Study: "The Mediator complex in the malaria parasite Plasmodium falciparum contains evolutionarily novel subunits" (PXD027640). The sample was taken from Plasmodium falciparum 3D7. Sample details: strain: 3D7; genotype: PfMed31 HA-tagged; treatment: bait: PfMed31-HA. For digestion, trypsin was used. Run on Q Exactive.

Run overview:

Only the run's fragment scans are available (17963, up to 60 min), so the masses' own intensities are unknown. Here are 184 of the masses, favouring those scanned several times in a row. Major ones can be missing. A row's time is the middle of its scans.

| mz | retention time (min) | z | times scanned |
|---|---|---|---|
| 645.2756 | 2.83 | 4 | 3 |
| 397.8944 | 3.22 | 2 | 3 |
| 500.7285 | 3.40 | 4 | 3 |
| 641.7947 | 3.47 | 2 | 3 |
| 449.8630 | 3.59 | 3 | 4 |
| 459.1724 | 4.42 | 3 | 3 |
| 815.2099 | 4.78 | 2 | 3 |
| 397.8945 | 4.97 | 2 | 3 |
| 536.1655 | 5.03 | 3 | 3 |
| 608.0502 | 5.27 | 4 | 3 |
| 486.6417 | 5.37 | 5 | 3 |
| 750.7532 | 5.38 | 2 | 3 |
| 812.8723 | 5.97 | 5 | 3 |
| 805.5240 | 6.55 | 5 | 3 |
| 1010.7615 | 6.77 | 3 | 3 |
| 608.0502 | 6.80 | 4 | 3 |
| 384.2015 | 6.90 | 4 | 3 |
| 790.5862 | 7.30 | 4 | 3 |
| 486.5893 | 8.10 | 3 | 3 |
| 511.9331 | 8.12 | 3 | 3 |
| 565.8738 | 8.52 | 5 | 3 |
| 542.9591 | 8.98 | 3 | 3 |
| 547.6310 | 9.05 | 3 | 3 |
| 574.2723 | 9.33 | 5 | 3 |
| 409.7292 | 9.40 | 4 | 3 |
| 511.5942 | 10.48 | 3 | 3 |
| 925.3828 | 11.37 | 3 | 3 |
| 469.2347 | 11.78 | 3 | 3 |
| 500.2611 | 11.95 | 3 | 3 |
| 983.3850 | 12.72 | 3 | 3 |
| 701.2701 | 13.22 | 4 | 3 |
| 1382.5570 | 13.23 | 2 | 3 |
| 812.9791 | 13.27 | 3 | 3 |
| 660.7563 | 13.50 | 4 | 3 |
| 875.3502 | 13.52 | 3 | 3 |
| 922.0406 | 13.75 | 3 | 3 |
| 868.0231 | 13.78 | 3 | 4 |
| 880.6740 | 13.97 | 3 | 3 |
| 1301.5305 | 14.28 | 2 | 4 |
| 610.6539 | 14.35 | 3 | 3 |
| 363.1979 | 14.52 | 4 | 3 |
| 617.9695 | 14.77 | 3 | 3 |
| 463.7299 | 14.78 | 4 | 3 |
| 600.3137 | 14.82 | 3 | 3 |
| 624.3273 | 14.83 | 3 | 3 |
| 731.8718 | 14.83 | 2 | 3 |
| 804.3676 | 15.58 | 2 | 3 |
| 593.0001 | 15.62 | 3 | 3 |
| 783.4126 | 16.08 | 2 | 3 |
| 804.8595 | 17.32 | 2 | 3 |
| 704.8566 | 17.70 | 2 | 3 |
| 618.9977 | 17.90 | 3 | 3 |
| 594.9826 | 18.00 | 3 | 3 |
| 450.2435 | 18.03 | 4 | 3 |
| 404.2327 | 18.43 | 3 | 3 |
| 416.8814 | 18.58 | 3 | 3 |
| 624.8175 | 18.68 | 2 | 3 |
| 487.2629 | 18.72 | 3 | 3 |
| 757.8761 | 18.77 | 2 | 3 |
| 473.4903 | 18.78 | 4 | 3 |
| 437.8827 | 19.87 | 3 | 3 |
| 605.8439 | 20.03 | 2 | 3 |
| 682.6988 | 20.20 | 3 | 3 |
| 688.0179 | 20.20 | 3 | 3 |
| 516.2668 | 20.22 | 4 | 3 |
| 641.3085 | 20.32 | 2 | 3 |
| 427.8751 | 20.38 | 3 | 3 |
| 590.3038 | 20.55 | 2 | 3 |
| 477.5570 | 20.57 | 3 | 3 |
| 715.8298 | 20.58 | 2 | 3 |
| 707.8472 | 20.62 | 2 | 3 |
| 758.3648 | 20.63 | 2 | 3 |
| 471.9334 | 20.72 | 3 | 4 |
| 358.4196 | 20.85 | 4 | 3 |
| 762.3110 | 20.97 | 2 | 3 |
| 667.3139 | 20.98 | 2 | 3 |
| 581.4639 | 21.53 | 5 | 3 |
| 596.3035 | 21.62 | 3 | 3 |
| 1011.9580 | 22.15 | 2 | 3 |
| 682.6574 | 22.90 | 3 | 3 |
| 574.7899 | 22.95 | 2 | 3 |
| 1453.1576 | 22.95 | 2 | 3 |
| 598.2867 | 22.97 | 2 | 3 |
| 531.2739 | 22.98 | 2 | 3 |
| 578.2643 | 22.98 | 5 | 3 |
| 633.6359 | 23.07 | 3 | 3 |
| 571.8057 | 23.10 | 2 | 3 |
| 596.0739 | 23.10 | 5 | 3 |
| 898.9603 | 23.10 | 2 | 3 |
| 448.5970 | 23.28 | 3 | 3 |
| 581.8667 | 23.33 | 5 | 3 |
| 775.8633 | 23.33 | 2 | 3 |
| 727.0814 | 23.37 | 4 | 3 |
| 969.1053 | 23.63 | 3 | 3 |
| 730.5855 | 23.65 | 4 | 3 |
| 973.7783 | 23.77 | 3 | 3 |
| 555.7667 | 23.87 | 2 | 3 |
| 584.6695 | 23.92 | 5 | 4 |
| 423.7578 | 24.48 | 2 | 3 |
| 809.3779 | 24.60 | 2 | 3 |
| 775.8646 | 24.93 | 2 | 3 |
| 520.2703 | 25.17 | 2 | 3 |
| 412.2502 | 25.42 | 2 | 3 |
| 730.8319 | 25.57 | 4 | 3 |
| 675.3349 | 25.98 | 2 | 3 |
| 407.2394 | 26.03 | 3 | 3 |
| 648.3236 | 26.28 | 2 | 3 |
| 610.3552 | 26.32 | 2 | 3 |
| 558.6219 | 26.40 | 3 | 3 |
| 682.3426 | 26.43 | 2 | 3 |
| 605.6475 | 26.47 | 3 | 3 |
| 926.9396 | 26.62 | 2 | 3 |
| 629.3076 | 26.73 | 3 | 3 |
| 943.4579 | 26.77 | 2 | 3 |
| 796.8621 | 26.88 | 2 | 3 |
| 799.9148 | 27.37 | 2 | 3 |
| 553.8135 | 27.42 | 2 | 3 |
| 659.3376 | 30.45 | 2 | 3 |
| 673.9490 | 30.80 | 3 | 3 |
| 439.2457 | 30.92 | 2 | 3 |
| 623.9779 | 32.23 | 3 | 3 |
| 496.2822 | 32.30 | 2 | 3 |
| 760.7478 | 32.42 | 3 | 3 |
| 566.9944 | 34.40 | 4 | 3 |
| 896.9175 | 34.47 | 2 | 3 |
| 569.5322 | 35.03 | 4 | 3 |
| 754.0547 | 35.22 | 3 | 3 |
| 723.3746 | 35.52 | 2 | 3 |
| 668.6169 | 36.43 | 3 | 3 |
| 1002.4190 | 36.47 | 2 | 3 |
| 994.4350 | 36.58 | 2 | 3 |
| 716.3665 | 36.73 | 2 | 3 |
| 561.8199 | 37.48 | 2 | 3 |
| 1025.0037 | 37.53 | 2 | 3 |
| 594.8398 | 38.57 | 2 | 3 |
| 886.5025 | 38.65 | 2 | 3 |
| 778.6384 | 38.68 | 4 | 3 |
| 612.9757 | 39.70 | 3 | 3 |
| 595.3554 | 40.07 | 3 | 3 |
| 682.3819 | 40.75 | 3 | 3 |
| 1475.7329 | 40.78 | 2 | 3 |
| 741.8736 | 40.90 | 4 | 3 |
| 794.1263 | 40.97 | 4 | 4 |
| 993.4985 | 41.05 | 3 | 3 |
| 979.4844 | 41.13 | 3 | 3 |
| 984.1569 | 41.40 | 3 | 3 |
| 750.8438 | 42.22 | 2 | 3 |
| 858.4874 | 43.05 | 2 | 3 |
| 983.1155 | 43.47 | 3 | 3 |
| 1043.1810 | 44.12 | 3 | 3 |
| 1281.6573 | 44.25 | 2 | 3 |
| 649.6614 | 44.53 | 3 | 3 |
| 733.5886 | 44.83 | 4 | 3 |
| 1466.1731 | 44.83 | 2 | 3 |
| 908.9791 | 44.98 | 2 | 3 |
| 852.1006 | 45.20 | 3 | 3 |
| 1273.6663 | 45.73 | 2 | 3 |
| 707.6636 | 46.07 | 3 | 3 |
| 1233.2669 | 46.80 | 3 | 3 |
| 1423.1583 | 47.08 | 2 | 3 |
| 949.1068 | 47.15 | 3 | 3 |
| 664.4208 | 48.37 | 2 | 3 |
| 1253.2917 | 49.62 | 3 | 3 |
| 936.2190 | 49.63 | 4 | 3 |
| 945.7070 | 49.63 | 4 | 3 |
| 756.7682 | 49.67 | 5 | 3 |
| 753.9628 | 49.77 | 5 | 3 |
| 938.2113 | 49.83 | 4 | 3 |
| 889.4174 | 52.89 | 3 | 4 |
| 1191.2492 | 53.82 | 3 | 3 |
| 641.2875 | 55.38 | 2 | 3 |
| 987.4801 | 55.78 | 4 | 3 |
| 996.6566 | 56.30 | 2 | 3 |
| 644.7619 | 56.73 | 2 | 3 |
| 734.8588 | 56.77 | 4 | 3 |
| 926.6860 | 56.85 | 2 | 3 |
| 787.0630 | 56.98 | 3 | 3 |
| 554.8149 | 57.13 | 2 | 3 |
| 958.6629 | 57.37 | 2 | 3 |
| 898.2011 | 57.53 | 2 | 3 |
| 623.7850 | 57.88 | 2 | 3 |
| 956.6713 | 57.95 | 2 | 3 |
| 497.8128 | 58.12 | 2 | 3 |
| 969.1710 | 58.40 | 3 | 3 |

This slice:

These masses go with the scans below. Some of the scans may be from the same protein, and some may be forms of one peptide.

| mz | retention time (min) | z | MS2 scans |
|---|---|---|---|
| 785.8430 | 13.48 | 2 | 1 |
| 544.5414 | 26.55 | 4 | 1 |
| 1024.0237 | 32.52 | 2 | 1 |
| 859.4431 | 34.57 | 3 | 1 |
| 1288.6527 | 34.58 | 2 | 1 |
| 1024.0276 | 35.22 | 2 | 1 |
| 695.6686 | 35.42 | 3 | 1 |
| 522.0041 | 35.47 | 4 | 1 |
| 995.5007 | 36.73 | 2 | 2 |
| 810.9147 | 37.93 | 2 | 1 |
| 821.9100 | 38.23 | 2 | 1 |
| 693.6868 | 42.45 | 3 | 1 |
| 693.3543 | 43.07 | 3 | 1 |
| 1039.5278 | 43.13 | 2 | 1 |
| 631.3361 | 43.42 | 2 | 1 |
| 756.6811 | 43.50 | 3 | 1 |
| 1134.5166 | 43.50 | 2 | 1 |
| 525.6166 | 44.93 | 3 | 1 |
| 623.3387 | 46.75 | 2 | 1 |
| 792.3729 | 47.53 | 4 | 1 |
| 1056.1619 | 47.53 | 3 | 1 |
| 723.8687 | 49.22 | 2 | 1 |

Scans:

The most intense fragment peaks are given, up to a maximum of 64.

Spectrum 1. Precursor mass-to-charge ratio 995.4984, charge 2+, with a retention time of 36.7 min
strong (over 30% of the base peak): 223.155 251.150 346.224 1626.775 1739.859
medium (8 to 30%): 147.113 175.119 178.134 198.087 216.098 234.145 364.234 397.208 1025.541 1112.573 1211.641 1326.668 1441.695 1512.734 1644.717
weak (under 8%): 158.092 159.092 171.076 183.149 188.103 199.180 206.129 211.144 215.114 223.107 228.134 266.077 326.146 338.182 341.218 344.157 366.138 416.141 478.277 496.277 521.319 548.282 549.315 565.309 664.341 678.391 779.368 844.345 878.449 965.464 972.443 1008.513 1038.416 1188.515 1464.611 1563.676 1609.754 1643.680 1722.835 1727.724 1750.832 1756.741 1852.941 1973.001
Putative peptide: HLINADDVSPSYINLYR
Est. probability: 0.90
Annotated peaks: y1-NH3 (158.092) | y1 (175.119) | a2 (223.155) | int(IN) (228.134) | b2 (251.150) | y2 (338.182) | int(LIN) (341.218) | b3-H2O (346.224) | b3 (364.234) | int(NADD) (416.141) | b4 (478.277) | a5 (521.319) | y4-NH3 (548.282) | b5 (549.315) | y4 (565.309) | b6 (664.341) | y5 (678.391) | b7 (779.368) | b9 (965.464) | y8-NH3 (1008.513) | y8 (1025.541) | y9 (1112.573) | y10 (1211.641) | y11 (1326.668) | y12 (1441.695) | y13 (1512.734) | y14-NH3 (1609.754) | y14 (1626.775) | y15-NH3 (1722.835) | y15 (1739.859) | y16 (1852.941)

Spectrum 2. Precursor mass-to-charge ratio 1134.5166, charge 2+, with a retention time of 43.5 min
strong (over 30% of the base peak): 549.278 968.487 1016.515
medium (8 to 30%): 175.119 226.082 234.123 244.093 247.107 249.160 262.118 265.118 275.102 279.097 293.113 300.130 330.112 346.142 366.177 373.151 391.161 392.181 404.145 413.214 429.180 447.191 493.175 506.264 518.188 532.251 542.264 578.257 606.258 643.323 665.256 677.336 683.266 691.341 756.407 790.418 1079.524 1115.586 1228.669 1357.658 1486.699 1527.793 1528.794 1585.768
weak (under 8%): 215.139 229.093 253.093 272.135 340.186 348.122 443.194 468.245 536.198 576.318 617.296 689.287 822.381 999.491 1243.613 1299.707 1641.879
Putative peptide: EYENFVENFQPDLHDIMK
Est. probability: 0.99
Annotated peaks: a2 (265.118) | b2-H2O (275.102) | b2 (293.113) | int(DLH) (366.177) | int(ENF-H2O) (373.151) | int(ENF) (391.161) | b3-H2O (404.145) | y4 (506.264) | b4-H2O (518.188) | b4 (536.198) | int(PDLHD) (578.257) | y5 (643.323) | b5-H2O (665.256) | b5 (683.266) | int(PDLHDI) (691.341) | y6 (756.407) | y8 (968.487) | y9-NH3 (1079.524) | y10 (1243.613) | y11 (1357.658) | y12 (1486.699) | y13 (1585.768)

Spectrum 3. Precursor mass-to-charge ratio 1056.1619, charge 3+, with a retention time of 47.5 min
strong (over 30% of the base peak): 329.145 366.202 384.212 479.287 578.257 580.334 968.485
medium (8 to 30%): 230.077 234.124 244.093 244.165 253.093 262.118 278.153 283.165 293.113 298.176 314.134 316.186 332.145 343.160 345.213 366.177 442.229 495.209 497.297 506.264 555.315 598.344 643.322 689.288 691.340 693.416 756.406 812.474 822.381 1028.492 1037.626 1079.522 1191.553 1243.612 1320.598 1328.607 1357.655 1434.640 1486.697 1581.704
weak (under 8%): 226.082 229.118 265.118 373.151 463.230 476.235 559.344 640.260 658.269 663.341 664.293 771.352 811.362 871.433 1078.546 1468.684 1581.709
Compared with scan 2, this peptide measures about 898.45 Da heavier. Shared peaks include that scan's y4, y5, y6, y8, y10, y11 and y12. Shifted by that mass: that scan's b2 to 1191.553 (b9 here), b4 to 1434.640 (b11 here), b5 to 1581.709 (b12 here).
Putative peptide: TTEYYLKEYENFVENFQPDLHDIMK
Est. probability: 0.99
Annotated peaks: y2 (278.153) | b3-H2O (314.134) | b3 (332.145) | int(VEN) (343.160) | int(DLH) (366.177) | int(PDLH) (463.230) | y8-NH3++ (476.235) | b4 (495.209) | y4 (506.264) | int(PDLHD) (578.257) | b5-H2O (640.260) | y5 (643.322) | b5 (658.269) | int(PDLHDI) (691.340) | y6 (756.406) | b6 (771.352) | y7 (871.433) | y8 (968.485) | b8 (1028.492) | y9-NH3 (1079.522) | b9 (1191.553) | y10 (1243.612) | b10 (1320.598) | y11 (1357.655) | b11 (1434.640) | y12-H2O (1468.684) | y12 (1486.697) | b12 (1581.709)
Probably mixed in: NDVLILLSFNNNYLAEEK/2 at m/z 1055.05, with b2 (230.077) | b3 (329.145) | b4 (442.229) | b5 (555.315) | y11 (1328.607)

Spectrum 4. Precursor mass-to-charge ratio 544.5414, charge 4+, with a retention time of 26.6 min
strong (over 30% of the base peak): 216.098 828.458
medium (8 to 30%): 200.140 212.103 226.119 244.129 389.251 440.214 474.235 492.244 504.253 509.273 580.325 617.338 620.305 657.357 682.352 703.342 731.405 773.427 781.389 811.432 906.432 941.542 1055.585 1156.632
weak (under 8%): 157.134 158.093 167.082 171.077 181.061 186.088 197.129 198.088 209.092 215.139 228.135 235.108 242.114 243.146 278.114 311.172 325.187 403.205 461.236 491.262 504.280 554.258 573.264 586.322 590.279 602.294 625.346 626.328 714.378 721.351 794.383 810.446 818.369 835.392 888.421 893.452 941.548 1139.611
Putative peptide: KDFTQTNALTNLPNLDNKK
Est. probability: 0.99
Annotated peaks: int(NA-CO) (158.093) | int(NA) (186.088) | int(LT-H2O) (197.129) | int(TN-H2O) (198.088) | int(NL-CO) (200.140) | int(PN) (212.103) | int(LT) (215.139) | int(TN) (216.098) | b2-H2O (226.119) | int(NL) (228.135) | int(NK) (243.146) | b2 (244.129) | int(NLP) (325.187) | y3 (389.251) | int(PNLD) (440.214) | b4-H2O (474.235) | b4 (492.244) | y4 (504.280) | int(PNLDN) (554.258) | b5-H2O (602.294) | b5 (620.305) | int(PNLDNK) (682.352) | b6-H2O (703.342) | y6-NH3 (714.378) | b6 (721.351) | y6 (731.405) | y7-H2O (810.446) | y7-NH3 (811.432) | b7-NH3 (818.369) | y7 (828.458) | b7 (835.392) | b8-H2O (888.421) | b8 (906.432) | y8 (941.542) | y9 (1055.585) | y10-NH3 (1139.611) | y10 (1156.632)

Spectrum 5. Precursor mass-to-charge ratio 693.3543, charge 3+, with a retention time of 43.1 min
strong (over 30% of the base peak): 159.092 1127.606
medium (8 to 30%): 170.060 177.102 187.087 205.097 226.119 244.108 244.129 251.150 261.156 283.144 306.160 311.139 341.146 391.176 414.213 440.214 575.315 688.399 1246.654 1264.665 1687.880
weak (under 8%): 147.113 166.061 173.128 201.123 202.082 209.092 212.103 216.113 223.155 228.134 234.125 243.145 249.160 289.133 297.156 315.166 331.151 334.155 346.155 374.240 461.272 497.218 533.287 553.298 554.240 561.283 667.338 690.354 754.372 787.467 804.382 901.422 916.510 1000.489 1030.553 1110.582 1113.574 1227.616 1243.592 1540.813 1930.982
Putative peptide: FGWFYIHPNEVINSINK
Est. probability: 0.99
Annotated peaks: y1 (147.113) | imm. W (159.092) | int(SI-CO) (173.128) | a2 (177.102) | b2-H2O (187.087) | int(SI) (201.123) | int(NS) (202.082) | b2 (205.097) | int(PN) (212.103) | int(GW-CO) (216.113) | int(IH-CO) (223.155) | int(IN) (228.134) | y2-H2O (243.145) | int(GW) (244.108) | y2-NH3 (244.129) | int(IH) (251.150) | y2 (261.156) | int(FY-CO) (283.144) | int(INS-H2O) (297.156) | int(WF-CO) (306.160) | int(FY) (311.139) | int(INS) (315.166) | int(WF) (334.155) | int(PNE) (341.146) | y3 (374.240) | b3 (391.176) | int(YIH) (414.213) | int(PNEV) (440.214) | y4 (461.272) | int(WFY) (497.218) | int(PNEVI) (553.298) | int(GWFY) (554.240) | int(FYIH) (561.283) | y5 (575.315) | int(PNEVIN) (667.338) | y6 (688.399) | y7 (787.467) | y8 (916.510) | y9 (1030.553) | y10-NH3 (1110.582) | y10 (1127.606) | y11-H2O (1246.654) | y11 (1264.665) | y13 (1540.813) | y14 (1687.880) | y16 (1930.982)

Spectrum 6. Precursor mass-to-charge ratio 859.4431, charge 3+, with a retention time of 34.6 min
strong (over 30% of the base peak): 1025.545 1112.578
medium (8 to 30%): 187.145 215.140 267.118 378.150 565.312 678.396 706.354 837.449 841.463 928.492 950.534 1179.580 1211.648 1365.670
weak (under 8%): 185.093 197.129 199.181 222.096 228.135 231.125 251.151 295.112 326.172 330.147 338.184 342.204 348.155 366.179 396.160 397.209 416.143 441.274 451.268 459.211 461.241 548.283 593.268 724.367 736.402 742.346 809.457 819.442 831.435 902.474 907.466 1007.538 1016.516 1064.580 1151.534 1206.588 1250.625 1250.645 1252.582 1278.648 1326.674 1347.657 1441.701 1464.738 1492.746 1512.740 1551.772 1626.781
Relative to scan 1, this peptide measures about 586.33 Da heavier. The peaks in common include that scan's y5, y8, y9, y10, y11, y12, y13 and y14. Moved by the same mass: that scan's b4 to 1064.580 (b9 here), b6 to 1250.645 (b11 here), b7 to 1365.670 (b12 here), b9 to 1551.772 (b14 here).
Putative peptide: ITEDKHLINADDVSPSYINLYR
Est. probability: 0.90
Annotated peaks: int(SP) (185.093) | a2 (187.145) | b2-H2O (197.129) | b2 (215.140) | int(IN) (228.135) | int(HL) (251.151) | b3-H2O (326.172) | int(PSY-H2O) (330.147) | y2 (338.184) | int(PSY) (348.155) | int(NADD) (416.143) | y3 (451.268) | b4 (459.211) | int(PSYI) (461.241) | y4-NH3 (548.283) | y4 (565.312) | y5 (678.396) | b6-H2O (706.354) | b6 (724.367) | a7 (809.457) | b7-H2O (819.442) | b7 (837.449) | y6 (841.463) | y7 (928.492) | b8 (950.534) | y8-H2O (1007.538) | y8 (1025.545) | b9 (1064.580) | y9 (1112.578) | y10 (1211.648) | b11 (1250.645) | y11 (1326.674) | b12-H2O (1347.657) | b12 (1365.670) | y12 (1441.701) | b13 (1464.738) | y13 (1512.740) | b14 (1551.772) | y14 (1626.781)
Probably mixed in: MYTIVEHVMVDSYK/2 at m/z 857.91, with b2 (295.112) | b3 (396.160) | y3 (397.209) | y6 (742.346) | y10 (1206.588)

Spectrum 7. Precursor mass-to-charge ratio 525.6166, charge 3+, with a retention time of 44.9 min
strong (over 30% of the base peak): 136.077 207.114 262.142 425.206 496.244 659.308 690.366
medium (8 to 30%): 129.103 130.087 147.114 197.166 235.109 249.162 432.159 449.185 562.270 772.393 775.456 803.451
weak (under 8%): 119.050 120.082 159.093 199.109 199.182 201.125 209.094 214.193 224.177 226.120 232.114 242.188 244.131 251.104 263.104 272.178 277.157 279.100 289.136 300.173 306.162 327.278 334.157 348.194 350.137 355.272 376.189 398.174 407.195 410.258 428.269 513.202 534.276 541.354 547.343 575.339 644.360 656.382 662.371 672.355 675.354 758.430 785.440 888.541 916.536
Putative peptide: KLWFDLLYAYDK
Est. probability: 0.90
Annotated peaks: imm. F (120.082) | y1-H2O (129.103) | y1-NH3 (130.087) | imm. Y (136.077) | y1 (147.114) | imm. W (159.093) | int(YA-CO) (207.114) | a2 (214.193) | b2-H2O (224.177) | int(YA) (235.109) | b2 (242.188) | y2-H2O (244.131) | int(LY-CO) (249.162) | int(YD-CO) (251.104) | y2 (262.142) | int(FD) (263.104) | int(LW-CO) (272.178) | int(LY) (277.157) | int(YD) (279.100) | int(LW) (300.173) | int(WF-CO) (306.162) | int(WF) (334.157) | int(LYA) (348.194) | int(AYD) (350.137) | int(FDL) (376.189) | int(YAY) (398.174) | y3-H2O (407.195) | b3-H2O (410.258) | y3 (425.206) | b3 (428.269) | int(WFD) (449.185) | y4 (496.244) | int(YAYD) (513.202) | a4 (547.343) | int(LWFD) (562.270) | b4 (575.339) | y5 (659.308) | a5 (662.371) | b5-H2O (672.355) | b5 (690.366) | y6 (772.393) | a6 (775.456) | b6-H2O (785.440) | b6 (803.451) | a7 (888.541) | b7 (916.536)

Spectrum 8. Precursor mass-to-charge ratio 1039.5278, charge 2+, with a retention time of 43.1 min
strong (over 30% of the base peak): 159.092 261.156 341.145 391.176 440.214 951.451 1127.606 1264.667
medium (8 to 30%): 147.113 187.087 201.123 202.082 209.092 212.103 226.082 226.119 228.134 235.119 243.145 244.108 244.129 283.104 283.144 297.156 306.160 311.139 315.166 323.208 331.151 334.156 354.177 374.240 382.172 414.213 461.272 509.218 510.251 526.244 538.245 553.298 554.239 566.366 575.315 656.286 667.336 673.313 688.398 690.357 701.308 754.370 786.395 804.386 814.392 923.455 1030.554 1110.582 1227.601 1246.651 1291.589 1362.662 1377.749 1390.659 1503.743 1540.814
The same neutral mass as scan 5, at another charge and at about the same time. Recurring here: that scan's y3, y4, y5, y6, y9, y10, y11 and y13.
Putative peptide: FGWFYIHPNEVINSINK
Est. probability: 0.99
Annotated peaks: y1 (147.113) | imm. W (159.092) | b2-H2O (187.087) | int(SI) (201.123) | int(NS) (202.082) | int(PN) (212.103) | int(IN) (228.134) | int(HP) (235.119) | y2-H2O (243.145) | int(GW) (244.108) | y2-NH3 (244.129) | y2 (261.156) | int(FY-CO) (283.144) | int(INS-H2O) (297.156) | int(WF-CO) (306.160) | int(FY) (311.139) | int(INS) (315.166) | int(WF) (334.156) | int(PNE) (341.145) | y3 (374.240) | b3 (391.176) | int(YIH) (414.213) | int(PNEV) (440.214) | y4 (461.272) | a4 (510.251) | b4 (538.245) | int(PNEVI) (553.298) | int(GWFY) (554.239) | y5 (575.315) | a5 (673.313) | y6 (688.398) | b5 (701.308) | a6 (786.395) | b6 (814.392) | a7 (923.455) | b7 (951.451) | y9 (1030.554) | y10-NH3 (1110.582) | y10 (1127.606) | y11-H2O (1246.651) | y11 (1264.667) | b10 (1291.589) | a11 (1362.662) | y12 (1377.749) | b11 (1390.659) | b12 (1503.743) | y13 (1540.814)

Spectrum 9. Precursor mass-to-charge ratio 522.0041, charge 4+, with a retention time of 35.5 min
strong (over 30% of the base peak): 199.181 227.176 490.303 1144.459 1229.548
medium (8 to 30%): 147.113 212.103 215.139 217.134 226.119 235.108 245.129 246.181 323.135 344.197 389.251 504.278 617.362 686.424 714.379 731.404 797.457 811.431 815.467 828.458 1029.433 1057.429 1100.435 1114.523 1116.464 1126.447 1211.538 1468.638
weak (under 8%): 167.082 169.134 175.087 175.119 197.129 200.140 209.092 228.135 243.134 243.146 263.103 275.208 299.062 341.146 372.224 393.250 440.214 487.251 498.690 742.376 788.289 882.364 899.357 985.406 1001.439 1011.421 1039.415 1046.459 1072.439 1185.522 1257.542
Putative peptide: DFTQTNALTNLPNLDNKK with a calcium ion in place of two protons (+37.947 Da) (unlocalised)
Est. probability: 0.40
Runners-up: another sequence or form (confidence 0.60)
Annotated peaks: y1 (147.113) | y2 (275.208) | y3-NH3 (372.224) | y3 (389.251) | int(PNLD) (440.214) | y4-NH3 (487.251) | y4 (504.278) | y5 (617.362) | y6-NH3 (714.379) | y6 (731.404) | y7-NH3 (811.431) | y7 (828.458) | a10 (1116.464) | b10-H2O (1126.447) | b10 (1144.459) | a11 (1229.548) | b11 (1257.542) | b13 (1468.638)

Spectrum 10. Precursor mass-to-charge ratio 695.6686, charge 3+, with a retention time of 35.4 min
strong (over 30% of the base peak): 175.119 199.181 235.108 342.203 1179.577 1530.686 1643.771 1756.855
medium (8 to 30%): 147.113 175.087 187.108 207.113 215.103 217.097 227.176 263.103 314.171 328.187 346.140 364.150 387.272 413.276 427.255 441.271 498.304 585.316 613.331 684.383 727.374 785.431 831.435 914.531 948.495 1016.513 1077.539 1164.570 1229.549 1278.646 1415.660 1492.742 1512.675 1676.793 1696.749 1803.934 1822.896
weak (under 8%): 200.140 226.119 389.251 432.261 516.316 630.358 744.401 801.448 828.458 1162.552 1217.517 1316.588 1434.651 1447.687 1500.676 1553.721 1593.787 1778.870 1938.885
Putative peptide: DFTQTNALTNLPNLDNKK, carrying a calcium ion in place of two protons (+37.947 Da) at an undetermined site
Est. probability: 0.40
Runners-up: another sequence or form (confidence 0.60)
Annotated peaks: y1 (147.113) | a2 (235.108) | b2 (263.103) | b3-H2O (346.140) | b3 (364.150) | y3 (389.251) | y13 (1492.742) | y14 (1593.787) | b15 (1696.749) | y16 (1822.896) | b17 (1938.885)

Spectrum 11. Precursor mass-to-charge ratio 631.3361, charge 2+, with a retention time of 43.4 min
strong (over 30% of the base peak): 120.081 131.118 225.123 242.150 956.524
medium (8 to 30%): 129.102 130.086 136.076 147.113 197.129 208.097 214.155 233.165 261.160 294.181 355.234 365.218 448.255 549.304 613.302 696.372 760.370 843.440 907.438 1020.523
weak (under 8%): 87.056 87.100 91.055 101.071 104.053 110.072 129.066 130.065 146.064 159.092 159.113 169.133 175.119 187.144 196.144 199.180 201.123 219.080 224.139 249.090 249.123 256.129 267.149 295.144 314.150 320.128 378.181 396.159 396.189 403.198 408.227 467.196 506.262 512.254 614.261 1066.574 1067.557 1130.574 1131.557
Putative peptide: LQLFFTM(ox)AFK
Est. probability: 0.99
Annotated peaks: imm. Q (101.071) | imm. M (104.053) | imm. F (120.081) | y1-H2O (129.102) | y1-NH3 (130.086) | y1 (147.113) | a2 (214.155) | int(M(ox)A) (219.080) | b2-H2O (224.139) | b2-NH3 (225.123) | int(LF-CO) (233.165) | b2 (242.150) | int(TM(ox)) (249.090) | int(FT) (249.123) | int(LF) (261.160) | int(FF-CO) (267.149) | y2 (294.181) | int(FF) (295.144) | int(TM(ox)A) (320.128) | b3 (355.234) | y3 (365.218) | int(FFT-H2O) (378.181) | int(FTM(ox)) (396.159) | int(FFT) (396.189) | int(LFF) (408.227) | y4-CH4SO (448.255) | int(FTM(ox)A) (467.196) | y4 (512.254) | y5-CH4SO (549.304) | y5 (613.302) | y6-CH4SO (696.372) | y6 (760.370) | y7-CH4SO (843.440) | y7 (907.438) | y8-CH4SO (956.524) | y8 (1020.523) | y9-H2O (1130.574) | y9-NH3 (1131.557)

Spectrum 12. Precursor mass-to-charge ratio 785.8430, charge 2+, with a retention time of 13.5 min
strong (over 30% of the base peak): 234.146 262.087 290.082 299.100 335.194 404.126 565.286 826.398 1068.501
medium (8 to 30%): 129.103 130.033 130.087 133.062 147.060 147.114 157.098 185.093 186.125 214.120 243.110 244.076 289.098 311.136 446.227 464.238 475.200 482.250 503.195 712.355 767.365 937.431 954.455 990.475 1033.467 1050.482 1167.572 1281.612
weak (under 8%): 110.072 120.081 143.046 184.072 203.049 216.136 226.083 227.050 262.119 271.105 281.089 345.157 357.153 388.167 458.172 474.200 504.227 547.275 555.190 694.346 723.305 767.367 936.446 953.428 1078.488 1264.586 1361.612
Putative peptide: no reliable match

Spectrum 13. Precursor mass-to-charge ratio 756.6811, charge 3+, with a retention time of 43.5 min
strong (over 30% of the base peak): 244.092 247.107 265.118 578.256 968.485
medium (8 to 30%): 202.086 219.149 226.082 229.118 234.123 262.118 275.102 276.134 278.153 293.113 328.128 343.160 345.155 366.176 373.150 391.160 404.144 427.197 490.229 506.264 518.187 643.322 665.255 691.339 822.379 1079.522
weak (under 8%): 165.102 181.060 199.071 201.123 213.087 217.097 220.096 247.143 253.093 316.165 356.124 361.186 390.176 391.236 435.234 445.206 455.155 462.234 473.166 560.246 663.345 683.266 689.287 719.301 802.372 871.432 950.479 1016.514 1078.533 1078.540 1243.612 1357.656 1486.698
Same neutral mass as scan 2, at another charge and at about the same time. The peaks in common include scan 2's b2, b5, y4, y5, y8, y10, y11 and y12.
Putative peptide: EYENFVENFQPDLHDIMK
Est. probability: 0.99
Annotated peaks: int(VE-CO) (201.123) | int(PD) (213.087) | int(FV-CO) (219.149) | int(EN-H2O) (226.082) | int(VE) (229.118) | int(NF-CO) (234.123) | int(EN) (244.092) | int(FV) (247.143) | int(HD) (253.093) | int(NF) (262.118) | a2 (265.118) | b2-H2O (275.102) | int(FQ) (276.134) | y2 (278.153) | b2 (293.113) | int(VEN) (343.160) | int(NFV) (361.186) | int(DLH) (366.176) | int(ENF-H2O) (373.150) | int(NFQ) (390.176) | int(ENF) (391.160) | y3 (391.236) | b3-H2O (404.144) | int(ENFV) (490.229) | y4 (506.264) | b4-H2O (518.187) | int(PDLHD) (578.256) | y5 (643.322) | b5-H2O (665.255) | b5 (683.266) | int(PDLHDI) (691.339) | y7 (871.432) | y8-H2O (950.479) | y8 (968.485) | y9-H2O (1078.533) | y9-NH3 (1079.522) | y10 (1243.612) | y11 (1357.656) | y12 (1486.698)

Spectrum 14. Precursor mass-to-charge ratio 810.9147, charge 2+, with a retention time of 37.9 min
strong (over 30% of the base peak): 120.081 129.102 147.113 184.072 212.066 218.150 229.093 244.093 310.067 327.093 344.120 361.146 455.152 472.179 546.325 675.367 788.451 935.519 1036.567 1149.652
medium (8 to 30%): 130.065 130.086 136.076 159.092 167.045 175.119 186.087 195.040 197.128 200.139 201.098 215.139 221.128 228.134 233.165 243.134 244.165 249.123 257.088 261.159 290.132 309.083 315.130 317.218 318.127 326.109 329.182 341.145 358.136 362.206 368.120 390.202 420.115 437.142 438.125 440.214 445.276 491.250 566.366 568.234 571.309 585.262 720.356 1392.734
Putative peptide: NNDQLTFLETQVAK
Est. probability: 0.99
Annotated peaks: imm. F (120.081) | y1-H2O (129.102) | y1-NH3 (130.086) | y1 (147.113) | int(LT-H2O) (197.128) | y2-H2O (200.139) | a2 (201.098) | b2-NH3 (212.066) | int(LT) (215.139) | y2 (218.150) | int(TF-CO) (221.128) | int(QV) (228.134) | b2 (229.093) | int(FL-CO) (233.165) | int(LE) (243.134) | int(DQ) (244.093) | int(TF) (249.123) | int(FL) (261.159) | y3 (317.218) | b3-H2O (326.109) | b3-NH3 (327.093) | int(TQV) (329.182) | b3 (344.120) | int(NDQ) (358.136) | int(LTF) (362.206) | int(FLE) (390.202) | y4 (445.276) | b4-NH3 (455.152) | b4 (472.179) | int(TFLE) (491.250) | y5 (546.325) | b5-NH3 (568.234) | b5 (585.262) | y6 (675.367) | y7 (788.451) | y8 (935.519) | y9 (1036.567) | y10 (1149.652) | y12 (1392.734)

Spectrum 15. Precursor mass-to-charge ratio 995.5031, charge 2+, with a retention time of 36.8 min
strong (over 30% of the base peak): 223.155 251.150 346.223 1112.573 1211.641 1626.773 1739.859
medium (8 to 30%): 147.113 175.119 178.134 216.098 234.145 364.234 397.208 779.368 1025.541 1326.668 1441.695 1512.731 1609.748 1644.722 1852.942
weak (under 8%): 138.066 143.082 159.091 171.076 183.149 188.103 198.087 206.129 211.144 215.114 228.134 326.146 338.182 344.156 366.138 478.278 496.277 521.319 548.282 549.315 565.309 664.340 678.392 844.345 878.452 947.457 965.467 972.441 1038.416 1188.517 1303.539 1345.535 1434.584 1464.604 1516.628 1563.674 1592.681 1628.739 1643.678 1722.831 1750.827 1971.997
Same precursor as scan 1 and at about the same time. The peaks in common include scan 1's y9, y10, y11, y12, y13, y14, y15 and y16.
Putative peptide: HLINADDVSPSYINLYR
Est. probability: 0.99
Annotated peaks: y1 (175.119) | a2 (223.155) | int(IN) (228.134) | b2 (251.150) | y2 (338.182) | b3-H2O (346.223) | b3 (364.234) | b4 (478.278) | a5 (521.319) | y4-NH3 (548.282) | b5 (549.315) | y4 (565.309) | b6 (664.340) | y5 (678.392) | b7 (779.368) | b9-H2O (947.457) | b9 (965.467) | y8 (1025.541) | y9 (1112.573) | y10 (1211.641) | y11 (1326.668) | y12 (1441.695) | y13 (1512.731) | y14-NH3 (1609.748) | y14 (1626.773) | y15-NH3 (1722.831) | y15 (1739.859) | y16 (1852.942)

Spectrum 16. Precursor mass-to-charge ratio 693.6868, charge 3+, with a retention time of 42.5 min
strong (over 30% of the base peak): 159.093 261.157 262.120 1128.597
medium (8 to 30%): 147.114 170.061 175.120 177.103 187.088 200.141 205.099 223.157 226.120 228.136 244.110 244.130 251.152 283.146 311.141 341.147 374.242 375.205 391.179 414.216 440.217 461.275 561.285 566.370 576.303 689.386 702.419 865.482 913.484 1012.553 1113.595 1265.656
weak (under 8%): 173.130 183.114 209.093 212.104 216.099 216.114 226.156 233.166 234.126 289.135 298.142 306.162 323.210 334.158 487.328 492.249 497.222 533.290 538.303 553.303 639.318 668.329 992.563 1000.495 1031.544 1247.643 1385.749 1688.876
Relative to scan 5, the neutral mass is about 1.00 Da heavier. Shared peaks include that scan's b2, b3, y1, y2, y3 and y4. Shifted by that mass: that scan's y5 to 576.303, y6 to 689.386, y9 to 1031.544, y10 to 1128.597, y11 to 1265.656.
Putative peptide: FGWFYIHPNEVIN(deam)SINK
Est. probability: 0.90
Annotated peaks: y1 (147.114) | imm. W (159.093) | a2 (177.103) | b2-H2O (187.088) | int(IN-CO) (200.141) | b2 (205.099) | int(PN) (212.104) | int(GW-CO) (216.114) | int(IH-CO) (223.157) | int(IN) (228.136) | int(GW) (244.110) | y2-NH3 (244.130) | int(IH) (251.152) | y2 (261.157) | int(FY-CO) (283.146) | int(WF-CO) (306.162) | int(FY) (311.141) | int(WF) (334.158) | int(PNE) (341.147) | y3 (374.242) | b3 (391.179) | int(YIH) (414.216) | int(PNEV) (440.217) | y4 (461.275) | int(WFY) (497.222) | int(PNEVI) (553.303) | int(FYIH) (561.285) | y5 (576.303) | int(PNEVIN(deam)) (668.329) | y6 (689.386) | y9 (1031.544) | y10 (1128.597) | y11-H2O (1247.643) | y11 (1265.656) | y14 (1688.876)

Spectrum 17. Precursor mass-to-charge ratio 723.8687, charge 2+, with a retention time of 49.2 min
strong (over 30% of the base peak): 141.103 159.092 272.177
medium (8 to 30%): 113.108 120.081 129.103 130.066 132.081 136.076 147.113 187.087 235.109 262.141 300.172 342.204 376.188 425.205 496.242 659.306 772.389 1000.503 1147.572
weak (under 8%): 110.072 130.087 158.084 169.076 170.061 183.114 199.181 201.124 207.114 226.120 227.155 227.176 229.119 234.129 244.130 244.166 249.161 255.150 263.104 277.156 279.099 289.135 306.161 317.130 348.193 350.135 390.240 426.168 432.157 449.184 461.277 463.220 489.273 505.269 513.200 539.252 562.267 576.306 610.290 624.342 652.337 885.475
Compared with scan 7, this peptide measures about 128.11 Da lighter. Recurring here: that scan's y1, y2, y3, y4, y5 and y6. Shifted by that mass: scan 7's b3 to 300.172 (b2 here), b5 to 562.267 (b4 here).
Putative peptide: LWFDLLYAYDK
Est. probability: 0.98
Annotated peaks: imm. F (120.081) | y1-H2O (129.103) | y1-NH3 (130.087) | imm. Y (136.076) | y1 (147.113) | imm. W (159.092) | int(LL-CO) (199.181) | int(DL-CO) (201.124) | int(YA-CO) (207.114) | int(LL) (227.176) | int(DL) (229.119) | int(YA) (235.109) | y2-H2O (244.130) | int(LY-CO) (249.161) | y2 (262.141) | int(FD) (263.104) | a2 (272.177) | int(LY) (277.156) | int(YD) (279.099) | b2 (300.172) | int(DLL) (342.204) | int(LYA) (348.193) | int(AYD) (350.135) | int(FDL) (376.188) | int(LLY) (390.240) | y3 (425.205) | int(WFD) (449.184) | int(LLYA) (461.277) | int(FDLL) (489.273) | y4 (496.242) | int(DLLY) (505.269) | int(YAYD) (513.200) | b4 (562.267) | y5 (659.306) | y6 (772.389) | y7 (885.475) | y8 (1000.503) | y9 (1147.572)

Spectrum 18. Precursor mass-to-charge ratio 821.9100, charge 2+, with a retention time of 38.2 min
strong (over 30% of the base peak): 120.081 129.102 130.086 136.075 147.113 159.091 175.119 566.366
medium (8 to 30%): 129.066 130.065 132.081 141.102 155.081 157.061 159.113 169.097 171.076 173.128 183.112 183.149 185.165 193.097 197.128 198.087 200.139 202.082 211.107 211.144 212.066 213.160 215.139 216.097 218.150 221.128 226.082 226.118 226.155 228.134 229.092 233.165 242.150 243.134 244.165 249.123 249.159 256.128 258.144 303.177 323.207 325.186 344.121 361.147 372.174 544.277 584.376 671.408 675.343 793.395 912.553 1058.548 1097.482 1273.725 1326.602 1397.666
Against scan 14, this peptide measures about 21.99 Da heavier. The peaks in common include that scan's b2, b3, y1 and y2. Shifted by that mass: scan 14's y9 to 1058.548.
Putative peptide: NNDQLTFLETQVAK with a sodium ion in place of a proton (+21.982 Da) (unlocalised)
Est. probability: 0.90
Annotated peaks: imm. F (120.081) | y1-H2O (129.102) | y1-NH3 (130.086) | y1 (147.113) | y2-H2O (200.139) | b2-NH3 (212.066) | y2 (218.150) | b2 (229.092) | b3 (344.121) | y7-NH3 (793.395) | y9 (1058.548) | b9 (1097.482) | b11 (1326.602)

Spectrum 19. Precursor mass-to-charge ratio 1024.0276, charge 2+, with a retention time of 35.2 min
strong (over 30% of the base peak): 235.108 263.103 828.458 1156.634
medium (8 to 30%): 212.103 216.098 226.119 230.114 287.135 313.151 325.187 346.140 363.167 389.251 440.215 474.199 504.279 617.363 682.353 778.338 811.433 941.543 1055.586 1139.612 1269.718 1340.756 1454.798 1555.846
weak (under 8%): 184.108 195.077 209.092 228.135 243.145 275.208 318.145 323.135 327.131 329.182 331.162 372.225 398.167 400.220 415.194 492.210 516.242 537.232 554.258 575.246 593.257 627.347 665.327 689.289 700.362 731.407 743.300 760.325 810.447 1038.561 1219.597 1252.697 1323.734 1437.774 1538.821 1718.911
Relative to scan 4, the neutral mass is about 128.10 Da lighter. Shared peaks include scan 4's y3, y4, y6, y7, y8, y9 and y10. Shifted by that mass: that scan's b5 to 492.210 (b4 here), b6 to 593.257 (b5 here), b8 to 778.338 (b7 here).
Putative peptide: DFTQTNALTNLPNLDNKK
Est. probability: 0.99
Annotated peaks: int(PN-CO) (184.108) | int(PN) (212.103) | int(TN) (216.098) | int(NL) (228.135) | int(TQ) (230.114) | a2 (235.108) | int(NK) (243.145) | b2 (263.103) | y2 (275.208) | int(TNA) (287.135) | int(TQT-H2O) (313.151) | int(NLP) (325.187) | int(LTN) (329.182) | int(TQT) (331.162) | b3-H2O (346.140) | y3-NH3 (372.225) | y3 (389.251) | int(TNAL) (400.220) | int(QTNA) (415.194) | int(PNLD) (440.215) | b4-H2O (474.199) | b4 (492.210) | y4 (504.279) | int(PNLDN) (554.258) | b5-H2O (575.246) | b5 (593.257) | y5 (617.363) | int(PNLDNK) (682.353) | b6-H2O (689.289) | y6 (731.407) | b7-H2O (760.325) | b7 (778.338) | y7-H2O (810.447) | y7-NH3 (811.433) | y7 (828.458) | y8 (941.543) | y9-NH3 (1038.561) | y9 (1055.586) | y10-NH3 (1139.612) | y10 (1156.634) | b11 (1219.597) | y11-NH3 (1252.697) | y11 (1269.718) | y12-NH3 (1323.734) | y12 (1340.756) | y13-NH3 (1437.774) | y13 (1454.798) | y14-NH3 (1538.821) | y14 (1555.846)

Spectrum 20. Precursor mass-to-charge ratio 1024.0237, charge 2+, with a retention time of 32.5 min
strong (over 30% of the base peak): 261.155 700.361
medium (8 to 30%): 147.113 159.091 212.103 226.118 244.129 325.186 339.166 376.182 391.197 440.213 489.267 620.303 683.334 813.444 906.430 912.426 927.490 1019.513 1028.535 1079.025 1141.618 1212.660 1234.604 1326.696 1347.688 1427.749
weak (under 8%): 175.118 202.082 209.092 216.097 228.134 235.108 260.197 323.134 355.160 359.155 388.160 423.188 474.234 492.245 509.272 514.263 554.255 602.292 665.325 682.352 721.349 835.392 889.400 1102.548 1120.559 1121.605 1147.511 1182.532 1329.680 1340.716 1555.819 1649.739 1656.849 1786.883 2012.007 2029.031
Against scan 4, the neutral mass is about 128.10 Da lighter. Recurring here: scan 4's b2, b4, b5, b6, b7 and b8. Moved by the same mass: scan 4's y3 to 261.155 (y2 here), y4 to 376.182 (y3 here), y7 to 700.361 (y6 here), y8 to 813.444 (y7 here), y9 to 927.490 (y8 here).
Putative peptide: KDFTQTNALTNLPNLDNK
Est. probability: 0.99
Annotated peaks: y1 (147.113) | int(PN) (212.103) | int(TN) (216.097) | b2-H2O (226.118) | int(NL) (228.134) | b2 (244.129) | y2 (261.155) | int(NLP) (325.186) | y3-NH3 (359.155) | y3 (376.182) | b3 (391.197) | int(PNLD) (440.213) | b4-H2O (474.234) | y4 (489.267) | b4 (492.245) | int(PNLDN) (554.255) | b5-H2O (602.292) | b5 (620.303) | y6-H2O (682.352) | y6-NH3 (683.334) | y6 (700.361) | b6 (721.349) | y7 (813.444) | b7 (835.392) | b8-NH3 (889.400) | b8 (906.430) | y8 (927.490) | b9 (1019.513) | y9 (1028.535) | b10-H2O (1102.548) | b10 (1120.559) | y10 (1141.618) | y11 (1212.660) | b11 (1234.604) | y12 (1326.696) | b12-H2O (1329.680) | b12 (1347.688) | y13 (1427.749) | y15 (1656.849) | b16 (1786.883)

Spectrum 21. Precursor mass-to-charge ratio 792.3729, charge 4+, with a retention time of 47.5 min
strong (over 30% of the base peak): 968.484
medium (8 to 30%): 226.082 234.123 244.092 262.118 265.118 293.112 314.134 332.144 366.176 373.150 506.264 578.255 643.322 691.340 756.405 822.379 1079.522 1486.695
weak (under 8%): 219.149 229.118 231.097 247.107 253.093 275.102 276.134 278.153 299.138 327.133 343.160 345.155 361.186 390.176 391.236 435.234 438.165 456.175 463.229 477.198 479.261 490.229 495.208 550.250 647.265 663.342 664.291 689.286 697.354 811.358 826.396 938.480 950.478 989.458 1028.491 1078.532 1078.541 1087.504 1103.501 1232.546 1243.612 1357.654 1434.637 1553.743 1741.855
Same neutral mass as scan 3, in a different charge state and at about the same time. Shared peaks include that scan's y2, y4, y5, y6, y8, y10, y11 and y12.
Putative peptide: TTEYYLKEYENFVENFQPDLHDIMK
Est. probability: 0.99
Annotated peaks: int(EN-H2O) (226.082) | int(VE) (229.118) | int(TE) (231.097) | int(NF-CO) (234.123) | int(EN) (244.092) | int(HD) (253.093) | int(NF) (262.118) | int(EY-CO) (265.118) | int(EY-H2O) (275.102) | int(FQ) (276.134) | y2 (278.153) | int(EY) (293.112) | int(YY-CO) (299.138) | b3-H2O (314.134) | int(YY) (327.133) | b3 (332.144) | int(VEN) (343.160) | int(NFV) (361.186) | int(DLH) (366.176) | int(NFQ) (390.176) | y3 (391.236) | int(EYY-H2O) (438.165) | int(EYY) (456.175) | int(PDLH) (463.229) | b4-H2O (477.198) | int(LHDI) (479.261) | int(ENFV) (490.229) | b4 (495.208) | y4 (506.264) | int(KEYE) (550.250) | int(PDLHD) (578.255) | y5 (643.322) | int(PDLHDI) (691.340) | y6 (756.405) | y8-H2O (950.478) | y8 (968.484) | b8 (1028.491) | y9-H2O (1078.532) | y9-NH3 (1079.522) | y10 (1243.612) | y11 (1357.654) | b11 (1434.637) | y12 (1486.695)

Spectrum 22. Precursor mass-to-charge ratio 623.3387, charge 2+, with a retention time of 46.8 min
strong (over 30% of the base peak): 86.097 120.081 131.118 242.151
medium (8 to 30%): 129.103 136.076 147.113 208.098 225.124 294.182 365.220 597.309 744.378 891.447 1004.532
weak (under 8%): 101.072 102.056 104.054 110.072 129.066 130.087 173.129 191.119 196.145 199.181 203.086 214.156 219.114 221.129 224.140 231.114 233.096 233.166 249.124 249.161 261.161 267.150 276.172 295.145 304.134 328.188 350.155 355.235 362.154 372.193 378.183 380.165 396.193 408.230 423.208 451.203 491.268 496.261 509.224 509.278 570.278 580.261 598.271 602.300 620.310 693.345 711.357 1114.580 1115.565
Compared with scan 11, the neutral mass is about 15.99 Da lighter. Shared peaks include scan 11's b2, b3, y1, y2 and y3. Moved by the same mass: scan 11's y4 to 496.261, y5 to 597.309, y6 to 744.378, y7 to 891.447, y8 to 1004.532.
Putative peptide: LQLFFTMAFK
Est. probability: 0.99
Annotated peaks: imm. L/I (86.097) | imm. Q (101.072) | imm. M (104.054) | imm. F (120.081) | y1-H2O (129.103) | y1-NH3 (130.087) | y1 (147.113) | int(AF-CO) (191.119) | int(MA) (203.086) | a2 (214.156) | int(AF) (219.114) | int(FT-CO) (221.129) | b2-H2O (224.140) | b2-NH3 (225.124) | int(FT-H2O) (231.114) | int(TM) (233.096) | int(LF-CO) (233.166) | b2 (242.151) | int(FT) (249.124) | int(LF) (261.161) | int(FF-CO) (267.150) | y2-H2O (276.172) | y2 (294.182) | int(FF) (295.145) | int(TMA) (304.134) | int(MAF) (350.155) | b3 (355.235) | int(FTM-H2O) (362.154) | y3 (365.220) | int(FFT-H2O) (378.183) | int(FTM) (380.165) | int(FFT) (396.193) | int(LFF) (408.230) | int(FTMA) (451.203) | y4 (496.261) | int(LFFT) (509.278) | y5 (597.309) | y6 (744.378) | y7 (891.447) | y8 (1004.532) | y9-H2O (1114.580) | y9-NH3 (1115.565)

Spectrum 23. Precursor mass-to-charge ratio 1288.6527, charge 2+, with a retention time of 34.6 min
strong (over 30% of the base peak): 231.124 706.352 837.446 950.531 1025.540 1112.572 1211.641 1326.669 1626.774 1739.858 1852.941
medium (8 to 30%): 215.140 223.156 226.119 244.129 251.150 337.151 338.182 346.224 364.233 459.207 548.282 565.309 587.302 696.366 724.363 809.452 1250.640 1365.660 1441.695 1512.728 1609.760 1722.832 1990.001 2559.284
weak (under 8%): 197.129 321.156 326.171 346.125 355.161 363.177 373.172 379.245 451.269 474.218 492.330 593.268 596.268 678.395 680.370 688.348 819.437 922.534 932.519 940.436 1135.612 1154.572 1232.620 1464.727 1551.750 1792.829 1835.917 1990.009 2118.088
Same neutral mass as scan 6, at another charge and at about the same time. Shared peaks include that scan's y5, y8, y9, y10, y11, y12, y13 and y14.
Putative peptide: ITEDKHLINADDVSPSYINLYR
Est. probability: 0.99
Annotated peaks: b2-H2O (197.129) | b2 (215.140) | int(HL-CO) (223.156) | int(DK) (244.129) | int(HL) (251.150) | y2-NH3 (321.156) | b3-H2O (326.171) | y2 (338.182) | int(TED) (346.125) | int(EDK-H2O) (355.161) | int(HLI) (364.233) | int(EDK) (373.172) | int(KHL) (379.245) | y3 (451.269) | b4 (459.207) | int(TEDK) (474.218) | int(KHLI) (492.330) | y4-NH3 (548.282) | y4 (565.309) | b5 (587.302) | y5 (678.395) | a6 (696.366) | b6-H2O (706.352) | b6 (724.363) | a7 (809.452) | b7-H2O (819.437) | b7 (837.446) | a8 (922.534) | b8-H2O (932.519) | b8 (950.531) | y8 (1025.540) | y9 (1112.572) | b10 (1135.612) | y10 (1211.641) | b11-H2O (1232.620) | b11 (1250.640) | y11 (1326.669) | b12 (1365.660) | y12 (1441.695) | b13 (1464.727) | y13 (1512.728) | b14 (1551.750) | y14-NH3 (1609.760) | y14 (1626.774) | y15-NH3 (1722.832) | y15 (1739.858) | y16-NH3 (1835.917) | y16 (1852.941) | y17 (1990.001) | y18 (2118.088)

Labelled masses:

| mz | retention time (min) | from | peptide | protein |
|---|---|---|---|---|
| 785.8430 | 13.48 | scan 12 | unknown | - |
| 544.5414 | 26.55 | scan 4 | KDFTQTNALTNLPNLDNKK | RhopH2 |
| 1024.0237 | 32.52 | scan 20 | KDFTQTNALTNLPNLDNK | RhopH2 |
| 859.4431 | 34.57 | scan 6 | ITEDKHLINADDVSPSYINLYR | RhopH2 |
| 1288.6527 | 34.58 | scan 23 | ITEDKHLINADDVSPSYINLYR | RhopH2 |
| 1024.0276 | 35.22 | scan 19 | DFTQTNALTNLPNLDNKK | RhopH2 |
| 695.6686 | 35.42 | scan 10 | DFTQTNALTNLPNLDNKK with a calcium ion in place of two protons (+37.947 Da); the site is not settled (only a guess) | RhopH2, if the peptide is right |
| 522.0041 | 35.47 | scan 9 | DFTQTNALTNLPNLDNKK, carrying a calcium ion in place of two protons (+37.947 Da) at an undetermined site (only a guess) | RhopH2, if the peptide is right |
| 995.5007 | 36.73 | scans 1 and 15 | HLINADDVSPSYINLYR | RhopH2 |
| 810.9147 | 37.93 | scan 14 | NNDQLTFLETQVAK | RhopH2 |
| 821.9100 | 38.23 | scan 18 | NNDQLTFLETQVAK, carrying a sodium ion in place of a proton (+21.982 Da) at an undetermined site | RhopH2 |
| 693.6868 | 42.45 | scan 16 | FGWFYIHPNEVIN(deam)SINK | RhopH2 |
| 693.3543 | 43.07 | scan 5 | FGWFYIHPNEVINSINK | RhopH2 |
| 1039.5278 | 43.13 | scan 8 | FGWFYIHPNEVINSINK | RhopH2 |
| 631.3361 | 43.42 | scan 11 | LQLFFTM(ox)AFK | RhopH2 |
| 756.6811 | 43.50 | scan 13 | EYENFVENFQPDLHDIMK | RhopH2 |
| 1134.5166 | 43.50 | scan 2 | EYENFVENFQPDLHDIMK | RhopH2 |
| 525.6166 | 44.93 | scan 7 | KLWFDLLYAYDK | RhopH2 |
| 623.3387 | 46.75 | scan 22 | LQLFFTMAFK | RhopH2 |
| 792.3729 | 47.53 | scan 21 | TTEYYLKEYENFVENFQPDLHDIMK | RhopH2 |
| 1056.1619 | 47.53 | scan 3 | TTEYYLKEYENFVENFQPDLHDIMK | RhopH2 |
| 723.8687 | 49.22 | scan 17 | LWFDLLYAYDK | RhopH2 |

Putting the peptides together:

- Scans 1, 2, 3, 4, 5, 6, 7, 8, 11, 13, 14, 15, 16, 17, 18, 19, 20, 21, 22 and 23: 12 peptides of High molecular weight rhoptry protein 2 (RhopH2, C0H571). These scans cover residues 412-433, 476-529, 543-571 and 588-601 of its 1378 residues. Scans 9 and 10 may belong here too.